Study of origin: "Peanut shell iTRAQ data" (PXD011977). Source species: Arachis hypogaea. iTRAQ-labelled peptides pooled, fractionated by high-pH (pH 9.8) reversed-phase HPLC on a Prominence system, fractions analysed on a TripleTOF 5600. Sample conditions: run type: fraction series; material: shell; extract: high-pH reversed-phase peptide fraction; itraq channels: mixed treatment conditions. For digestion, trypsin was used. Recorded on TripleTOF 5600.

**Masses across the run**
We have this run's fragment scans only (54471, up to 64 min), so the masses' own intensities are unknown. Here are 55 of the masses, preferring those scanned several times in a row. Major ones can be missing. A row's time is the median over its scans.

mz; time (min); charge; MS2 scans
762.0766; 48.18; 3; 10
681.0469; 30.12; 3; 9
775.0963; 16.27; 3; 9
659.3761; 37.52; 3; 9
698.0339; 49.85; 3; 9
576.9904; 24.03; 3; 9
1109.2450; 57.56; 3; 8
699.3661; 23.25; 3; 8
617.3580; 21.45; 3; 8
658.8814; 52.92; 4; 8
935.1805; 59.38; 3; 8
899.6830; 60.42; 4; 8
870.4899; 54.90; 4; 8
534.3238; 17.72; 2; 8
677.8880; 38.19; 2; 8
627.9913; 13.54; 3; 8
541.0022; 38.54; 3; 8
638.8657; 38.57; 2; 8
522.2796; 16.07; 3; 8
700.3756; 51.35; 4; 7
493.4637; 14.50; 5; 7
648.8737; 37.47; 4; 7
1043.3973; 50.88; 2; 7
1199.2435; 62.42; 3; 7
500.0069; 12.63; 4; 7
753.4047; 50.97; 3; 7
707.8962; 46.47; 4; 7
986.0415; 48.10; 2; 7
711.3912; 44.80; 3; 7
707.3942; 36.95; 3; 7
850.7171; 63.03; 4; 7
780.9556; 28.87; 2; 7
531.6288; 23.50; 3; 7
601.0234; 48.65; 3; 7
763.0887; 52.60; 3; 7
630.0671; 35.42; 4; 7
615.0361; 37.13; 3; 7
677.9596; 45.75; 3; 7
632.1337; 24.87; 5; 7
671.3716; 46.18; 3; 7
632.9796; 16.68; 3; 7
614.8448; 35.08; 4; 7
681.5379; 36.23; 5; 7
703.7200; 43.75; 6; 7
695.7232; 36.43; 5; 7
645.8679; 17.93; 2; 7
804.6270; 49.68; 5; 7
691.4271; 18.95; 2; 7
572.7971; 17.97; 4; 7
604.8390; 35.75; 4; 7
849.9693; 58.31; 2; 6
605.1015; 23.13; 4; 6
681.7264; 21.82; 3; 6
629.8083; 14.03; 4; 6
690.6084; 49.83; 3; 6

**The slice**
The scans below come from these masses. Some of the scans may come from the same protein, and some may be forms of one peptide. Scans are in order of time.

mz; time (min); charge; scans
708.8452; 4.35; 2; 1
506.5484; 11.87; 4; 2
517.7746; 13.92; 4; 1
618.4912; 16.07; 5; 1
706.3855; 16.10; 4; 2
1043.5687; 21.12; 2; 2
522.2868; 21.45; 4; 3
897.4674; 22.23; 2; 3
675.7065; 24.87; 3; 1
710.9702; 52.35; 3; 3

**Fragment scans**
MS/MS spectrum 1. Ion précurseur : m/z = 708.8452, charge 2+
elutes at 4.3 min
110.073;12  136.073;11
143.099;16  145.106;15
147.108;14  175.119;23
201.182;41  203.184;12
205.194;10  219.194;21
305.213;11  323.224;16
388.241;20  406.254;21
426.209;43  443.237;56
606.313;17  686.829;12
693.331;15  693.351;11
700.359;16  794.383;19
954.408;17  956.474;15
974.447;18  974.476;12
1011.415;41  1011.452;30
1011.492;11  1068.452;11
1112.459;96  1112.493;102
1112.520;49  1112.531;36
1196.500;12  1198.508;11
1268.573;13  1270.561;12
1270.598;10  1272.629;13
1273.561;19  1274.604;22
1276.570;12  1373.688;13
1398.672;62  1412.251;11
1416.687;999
Ranked matches:
* [iTRAQ8plex]-TGC[Carbamidomethyl]TSYPGNR (confidence 90%)
Source protein: Osmotin-like protein (Ahy_B03g068399, A0A445A9V2)
Fragment annotation: 136.073 = Y immonium | 175.119 = y1 | 305.213 = tag ion | 406.254 = b1 | 426.209 = y4-17 | 443.237 = y4 | 693.331 = y6 | 794.383 = y7 | 954.408 = y8 | 974.447 = b6 | 1011.415 = y9 | 1416.687 = p

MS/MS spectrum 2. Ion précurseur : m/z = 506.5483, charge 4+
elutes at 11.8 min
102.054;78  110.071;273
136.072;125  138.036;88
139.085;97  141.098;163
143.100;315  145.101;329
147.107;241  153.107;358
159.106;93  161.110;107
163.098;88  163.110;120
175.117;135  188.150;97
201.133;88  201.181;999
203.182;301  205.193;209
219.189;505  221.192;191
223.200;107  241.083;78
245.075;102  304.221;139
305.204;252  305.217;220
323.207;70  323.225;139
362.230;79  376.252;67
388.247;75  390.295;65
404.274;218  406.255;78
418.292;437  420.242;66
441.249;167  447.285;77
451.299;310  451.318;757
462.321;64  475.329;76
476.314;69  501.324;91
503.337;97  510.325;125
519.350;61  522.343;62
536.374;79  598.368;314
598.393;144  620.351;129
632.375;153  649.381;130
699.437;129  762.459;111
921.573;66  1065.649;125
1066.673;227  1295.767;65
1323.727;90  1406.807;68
Ranked matches:
* [iTRAQ8plex]-LTK[iTRAQ8plex]DEETFK[iTRAQ8plex] (confidence 99%)
Source protein: persulfide dioxygenase (Ahy_A07g037014, A0A445CHM7)
Fragment annotation: 305.217 = tag ion | 390.295 = a1 | 418.292 = b1 | 451.318 = y1 | 501.324 = b2-18 | 519.350 = b2 | 598.368 = b5^2 | 598.393 = y2 | 649.381 = internal TK[iTRAQ8plex]D | 699.437 = y3 | 1066.673 = b4

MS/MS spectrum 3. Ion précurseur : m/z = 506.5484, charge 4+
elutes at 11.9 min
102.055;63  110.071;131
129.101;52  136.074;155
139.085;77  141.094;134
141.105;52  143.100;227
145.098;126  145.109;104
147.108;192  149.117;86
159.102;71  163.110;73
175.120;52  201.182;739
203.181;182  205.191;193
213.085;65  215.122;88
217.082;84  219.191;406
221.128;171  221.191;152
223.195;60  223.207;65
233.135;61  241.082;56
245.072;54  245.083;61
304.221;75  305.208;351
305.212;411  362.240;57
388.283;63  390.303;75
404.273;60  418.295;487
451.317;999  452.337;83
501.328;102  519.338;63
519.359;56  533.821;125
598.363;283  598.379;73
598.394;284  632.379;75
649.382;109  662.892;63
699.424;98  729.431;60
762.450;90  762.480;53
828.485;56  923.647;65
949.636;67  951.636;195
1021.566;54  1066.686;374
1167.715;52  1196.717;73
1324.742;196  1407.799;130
Same precursor as scan 2 and at about the same time. Shared peaks include that scan's b1, b2, b4, b5^2, y1, y2 and y3.
Ranked matches:
* [iTRAQ8plex]-LTK[iTRAQ8plex]DEETFK[iTRAQ8plex] (confidence 99%)
Source protein: persulfide dioxygenase (Ahy_A07g037014, A0A445CHM7)
Fragment annotation: 102.055 = E immonium | 305.212 = tag ion | 390.303 = a1 | 418.295 = b1 | 451.317 = y1 | 501.328 = b2-18 | 519.338 = b2 | 598.363 = b5^2 | 598.394 = y2 | 649.382 = internal TK[iTRAQ8plex]D | 662.892 = b6^2 | 699.424 = y3 | 828.485 = y4 | 923.647 = a3 | 951.636 = b3 | 1066.686 = b4 | 1324.742 = b6 | 1407.799 = b7-18

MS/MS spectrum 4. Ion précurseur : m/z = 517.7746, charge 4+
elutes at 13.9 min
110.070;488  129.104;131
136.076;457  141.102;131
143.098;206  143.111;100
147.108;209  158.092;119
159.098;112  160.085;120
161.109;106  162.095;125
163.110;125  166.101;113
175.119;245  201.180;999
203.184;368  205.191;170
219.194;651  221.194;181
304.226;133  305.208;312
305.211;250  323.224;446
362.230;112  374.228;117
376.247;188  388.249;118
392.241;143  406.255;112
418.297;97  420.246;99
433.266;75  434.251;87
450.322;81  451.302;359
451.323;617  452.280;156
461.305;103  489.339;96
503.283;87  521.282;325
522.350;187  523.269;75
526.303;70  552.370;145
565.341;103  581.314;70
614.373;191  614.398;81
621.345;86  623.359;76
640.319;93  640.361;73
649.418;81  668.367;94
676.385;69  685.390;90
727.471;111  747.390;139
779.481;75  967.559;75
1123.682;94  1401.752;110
Ranked matches:
* [iTRAQ8plex]-TDFQGGSSEQLYK[iTRAQ8plex] (confidence 99%)
Source protein: persulfide dioxygenase (Ahy_A07g037014, A0A445CHM7)
Fragment annotation: 136.076 = Y immonium | 305.211 = tag ion | 406.255 = b1 | 451.323 = y1 | 503.283 = b2-18 | 521.282 = b2 | 614.373 = y2 | 640.361 = a3 | 668.367 = b3 | 727.471 = y3 | 967.559 = y5-17

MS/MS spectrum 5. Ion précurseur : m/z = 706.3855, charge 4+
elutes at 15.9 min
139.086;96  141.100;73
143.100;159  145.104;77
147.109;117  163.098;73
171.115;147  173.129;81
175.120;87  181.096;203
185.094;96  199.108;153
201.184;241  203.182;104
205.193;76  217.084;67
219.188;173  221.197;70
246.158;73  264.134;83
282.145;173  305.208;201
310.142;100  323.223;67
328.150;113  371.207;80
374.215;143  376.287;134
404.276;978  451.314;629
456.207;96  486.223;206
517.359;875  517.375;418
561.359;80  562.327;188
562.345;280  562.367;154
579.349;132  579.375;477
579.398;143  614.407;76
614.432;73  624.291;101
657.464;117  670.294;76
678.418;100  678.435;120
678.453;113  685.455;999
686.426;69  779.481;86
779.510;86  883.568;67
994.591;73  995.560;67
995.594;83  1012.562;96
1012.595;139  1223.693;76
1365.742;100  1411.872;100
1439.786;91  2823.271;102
Ranked matches:
* [iTRAQ8plex]-VLPAPTEQTSEPTTADTTVQK[iTRAQ8plex] (confidence 99%)
Source protein: Rhodanese domain-containing protein (Ahy_A06g027654, A0A445CPC8)
Fragment annotation: 181.096 = internal PT-18 | 199.108 = internal PT | 305.208 = tag ion | 328.150 = internal PTE | 376.287 = a1 | 404.276 = b1 | 451.314 = y1 | 456.207 = internal PTEQ | 517.359 = b2 | 561.359 = y2-18 | 562.345 = y2-17 | 579.375 = y2 | 614.407 = b3 | 624.291 = internal PAPTEQ | 678.453 = y3 | 685.455 = b4 | 779.481 = y4 | 883.568 = b6 | 994.591 = b7-18 | 995.560 = y6 | 995.594 = b7-18 13C | 1012.595 = b7 | 1223.693 = b9-18 | 1365.742 = y10 | 1439.786 = b11-18

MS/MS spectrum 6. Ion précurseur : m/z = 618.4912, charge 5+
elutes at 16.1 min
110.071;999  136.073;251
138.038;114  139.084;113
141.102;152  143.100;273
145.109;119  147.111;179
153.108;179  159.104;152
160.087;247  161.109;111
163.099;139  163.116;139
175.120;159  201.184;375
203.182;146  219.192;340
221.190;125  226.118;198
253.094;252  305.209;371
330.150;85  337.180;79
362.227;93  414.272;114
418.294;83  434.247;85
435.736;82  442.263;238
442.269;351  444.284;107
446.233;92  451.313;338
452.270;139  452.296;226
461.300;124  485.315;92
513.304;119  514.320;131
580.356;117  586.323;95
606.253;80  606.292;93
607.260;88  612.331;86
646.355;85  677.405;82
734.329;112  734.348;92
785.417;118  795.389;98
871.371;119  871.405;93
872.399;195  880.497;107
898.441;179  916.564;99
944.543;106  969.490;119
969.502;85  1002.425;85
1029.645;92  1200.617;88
Ranked matches:
* [iTRAQ8plex]-HAC[Carbamidomethyl]PQAFTFAHDTPSLMHQC[Carbamidomethyl]SSPR at M+1 (confidence 85%)
Source protein: a variant or close relative of Osmotin-like protein (Ahy_B03g068399, A0A445A9V2)
Fragment annotation: 110.071 = H immonium | 175.120 = y1 | 305.209 = tag ion | 337.180 = b3^2 | 414.272 = a1 | 442.269 = b1 | 446.233 = y4 | 485.315 = a2 | 513.304 = b2 | 734.329 = y6 | 871.371 = y7 | 898.441 = b5 | 969.490 = b6 | 1002.425 = y8

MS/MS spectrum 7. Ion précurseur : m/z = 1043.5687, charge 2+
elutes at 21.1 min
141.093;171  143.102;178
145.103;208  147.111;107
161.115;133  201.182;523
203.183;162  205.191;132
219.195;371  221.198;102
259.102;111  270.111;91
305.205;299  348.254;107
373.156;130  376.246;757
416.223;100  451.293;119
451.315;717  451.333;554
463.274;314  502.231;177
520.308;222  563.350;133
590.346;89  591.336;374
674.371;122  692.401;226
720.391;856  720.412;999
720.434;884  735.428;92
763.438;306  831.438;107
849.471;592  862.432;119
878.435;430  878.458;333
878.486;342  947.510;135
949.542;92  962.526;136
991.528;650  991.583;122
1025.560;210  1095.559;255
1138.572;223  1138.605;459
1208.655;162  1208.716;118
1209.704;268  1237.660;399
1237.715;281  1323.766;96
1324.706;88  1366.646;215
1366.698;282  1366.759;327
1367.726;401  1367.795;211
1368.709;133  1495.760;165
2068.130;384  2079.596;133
Ranked matches:
* [iTRAQ8plex]-ASGATADLFVEPGDK[iTRAQ8plex] (confidence 99%)
Source protein: persulfide dioxygenase (Ahy_A07g037014, A0A445CHM7)
Fragment annotation: 348.254 = a1 | 376.246 = b1 | 451.315 = y1 | 463.274 = b2 | 520.308 = b3 | 591.336 = b4 | 674.371 = b5-18 | 692.401 = b5 | 720.412 = y4 | 735.428 = a6 | 763.438 = b6 | 831.438 = y5-18 | 849.471 = y5 | 878.458 = b7 | 991.528 = b8 | 1138.605 = b9 | 1208.655 = y8 | 1237.660 = b10 | 1366.698 = b11 | 1495.760 = y11

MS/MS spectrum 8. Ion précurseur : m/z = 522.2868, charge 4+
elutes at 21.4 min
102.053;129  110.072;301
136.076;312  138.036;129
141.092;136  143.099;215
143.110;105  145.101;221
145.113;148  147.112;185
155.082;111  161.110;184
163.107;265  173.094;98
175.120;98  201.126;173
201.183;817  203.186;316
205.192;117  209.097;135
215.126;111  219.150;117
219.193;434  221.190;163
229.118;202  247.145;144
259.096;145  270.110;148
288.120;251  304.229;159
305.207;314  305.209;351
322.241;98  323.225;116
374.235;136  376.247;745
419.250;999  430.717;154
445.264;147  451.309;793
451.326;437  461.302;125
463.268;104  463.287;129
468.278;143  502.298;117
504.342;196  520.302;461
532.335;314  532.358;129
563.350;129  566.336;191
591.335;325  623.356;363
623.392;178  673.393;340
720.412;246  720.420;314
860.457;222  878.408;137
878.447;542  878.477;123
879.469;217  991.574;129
Same neutral mass as scan 7, in a different charge state and at about the same time. Shared peaks include that scan's b1, b3, b4, b7, y1 and y4.
Ranked matches:
* [iTRAQ8plex]-ASGATADLFVEPGDK[iTRAQ8plex] (confidence 99%)
Source protein: persulfide dioxygenase (Ahy_A07g037014, A0A445CHM7)
Fragment annotation: 288.120 = internal TAD | 305.209 = tag ion | 376.247 = b1 | 445.264 = b2-18 | 451.326 = y1 | 463.287 = b2 | 502.298 = b3-18 | 520.302 = b3 | 566.336 = y2 | 591.335 = b4 | 623.356 = y3 | 720.420 = y4 | 860.457 = b7-18 | 878.447 = b7

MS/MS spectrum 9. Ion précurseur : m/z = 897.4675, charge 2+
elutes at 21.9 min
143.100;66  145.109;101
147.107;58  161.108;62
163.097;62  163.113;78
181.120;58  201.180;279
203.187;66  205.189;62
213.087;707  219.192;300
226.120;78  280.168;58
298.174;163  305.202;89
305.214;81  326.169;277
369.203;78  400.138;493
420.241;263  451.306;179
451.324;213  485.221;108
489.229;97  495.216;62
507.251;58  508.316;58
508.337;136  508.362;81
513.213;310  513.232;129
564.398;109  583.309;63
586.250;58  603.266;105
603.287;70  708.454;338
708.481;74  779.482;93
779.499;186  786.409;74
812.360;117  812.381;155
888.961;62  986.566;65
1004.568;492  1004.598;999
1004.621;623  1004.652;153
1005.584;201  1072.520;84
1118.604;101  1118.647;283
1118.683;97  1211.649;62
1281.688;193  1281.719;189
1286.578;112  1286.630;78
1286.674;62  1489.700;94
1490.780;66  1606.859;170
Ranked matches:
* [iTRAQ8plex]-DYGGDLFVDGK[iTRAQ8plex] (confidence 90%)
Source protein: MORF/ORRM1/DAG-like MORF domain-containing protein (Ahy_A01g001011, A0A445EM34)
Fragment annotation: 305.214 = tag ion | 420.241 = b1 | 451.324 = y1 | 508.337 = y2 | 583.309 = b2 | 812.381 = b5 | 888.961 = p-17^2 | 1072.520 = b7 | 1211.649 = y9 | 1286.630 = b9

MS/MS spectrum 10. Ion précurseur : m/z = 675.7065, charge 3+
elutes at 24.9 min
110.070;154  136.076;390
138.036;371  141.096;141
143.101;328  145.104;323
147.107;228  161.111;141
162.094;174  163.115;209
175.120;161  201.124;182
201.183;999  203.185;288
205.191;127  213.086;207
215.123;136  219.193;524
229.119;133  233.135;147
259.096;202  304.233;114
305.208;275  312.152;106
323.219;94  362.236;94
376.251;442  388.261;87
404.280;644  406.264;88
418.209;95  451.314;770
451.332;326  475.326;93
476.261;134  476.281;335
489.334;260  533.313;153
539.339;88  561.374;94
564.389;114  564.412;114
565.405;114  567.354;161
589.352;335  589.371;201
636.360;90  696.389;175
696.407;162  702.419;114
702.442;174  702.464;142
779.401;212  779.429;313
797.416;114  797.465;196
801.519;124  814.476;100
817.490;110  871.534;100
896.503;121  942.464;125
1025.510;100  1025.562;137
Ranked matches:
* [iTRAQ8plex]-VYETVEEGSYIK[iTRAQ8plex] (confidence 99%)
Source protein: CBM20 domain-containing protein (Ahy_B07g086974, A0A444YBB7)
Fragment annotation: 136.076 = Y immonium | 404.280 = b1 | 451.314 = y1 | 539.339 = a2 | 564.412 = y2 | 567.354 = b2 | 696.389 = b3 | 779.429 = b4-18 | 797.465 = y4-17 | 871.534 = y5 | 896.503 = b5 | 1025.562 = b6

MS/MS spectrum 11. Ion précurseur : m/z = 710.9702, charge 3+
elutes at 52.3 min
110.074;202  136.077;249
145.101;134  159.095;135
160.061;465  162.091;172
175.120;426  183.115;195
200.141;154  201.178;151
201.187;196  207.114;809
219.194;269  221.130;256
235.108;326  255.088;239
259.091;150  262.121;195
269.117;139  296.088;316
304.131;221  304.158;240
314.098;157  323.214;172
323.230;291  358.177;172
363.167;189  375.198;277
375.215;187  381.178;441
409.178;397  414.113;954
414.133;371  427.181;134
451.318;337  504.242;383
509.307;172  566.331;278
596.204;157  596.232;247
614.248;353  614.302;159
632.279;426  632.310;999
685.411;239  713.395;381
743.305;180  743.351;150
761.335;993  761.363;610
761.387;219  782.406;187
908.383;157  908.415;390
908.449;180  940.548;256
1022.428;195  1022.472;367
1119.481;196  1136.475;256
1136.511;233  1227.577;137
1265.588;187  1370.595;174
Ranked matches: no reliable match

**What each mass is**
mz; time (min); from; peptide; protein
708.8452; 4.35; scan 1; [iTRAQ8plex]-TGC[Carbamidomethyl]TSYPGNR; Osmotin-like protein (A0A445A9V2)
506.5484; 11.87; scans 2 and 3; [iTRAQ8plex]-LTK[iTRAQ8plex]DEETFK[iTRAQ8plex]; persulfide dioxygenase (A0A445CHM7)
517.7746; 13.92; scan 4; [iTRAQ8plex]-TDFQGGSSEQLYK[iTRAQ8plex]; persulfide dioxygenase (A0A445CHM7)
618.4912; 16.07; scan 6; [iTRAQ8plex]-HAC[Carbamidomethyl]PQAFTFAHDTPSLMHQC[Carbamidomethyl]SSPR at M+1; a variant or close relative of Osmotin-like protein (A0A445A9V2)
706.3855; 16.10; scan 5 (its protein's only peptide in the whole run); [iTRAQ8plex]-VLPAPTEQTSEPTTADTTVQK[iTRAQ8plex]; Rhodanese domain-containing protein (A0A445CPC8) (rests on one peptide)
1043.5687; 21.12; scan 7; [iTRAQ8plex]-ASGATADLFVEPGDK[iTRAQ8plex]; persulfide dioxygenase (A0A445CHM7)
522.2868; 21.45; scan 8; [iTRAQ8plex]-ASGATADLFVEPGDK[iTRAQ8plex]; persulfide dioxygenase (A0A445CHM7)
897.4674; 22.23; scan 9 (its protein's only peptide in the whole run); [iTRAQ8plex]-DYGGDLFVDGK[iTRAQ8plex]; MORF/ORRM1/DAG-like MORF domain-containing protein (A0A445EM34) (rests on one peptide)
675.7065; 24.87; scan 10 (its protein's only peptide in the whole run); [iTRAQ8plex]-VYETVEEGSYIK[iTRAQ8plex]; CBM20 domain-containing protein (A0A444YBB7) (rests on one peptide)
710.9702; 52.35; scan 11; unknown; -

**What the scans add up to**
- Scans 1 and 6: 2 peptides of Osmotin-like protein (Ahy_B03g068399, A0A445A9V2) or of its close relatives.
- Scans 2, 3, 4, 7 and 8: 3 peptides of persulfide dioxygenase (Ahy_A07g037014, A0A445CHM7). These scans cover residues 141-155, 206-218 and 253-261 of its 312 residues.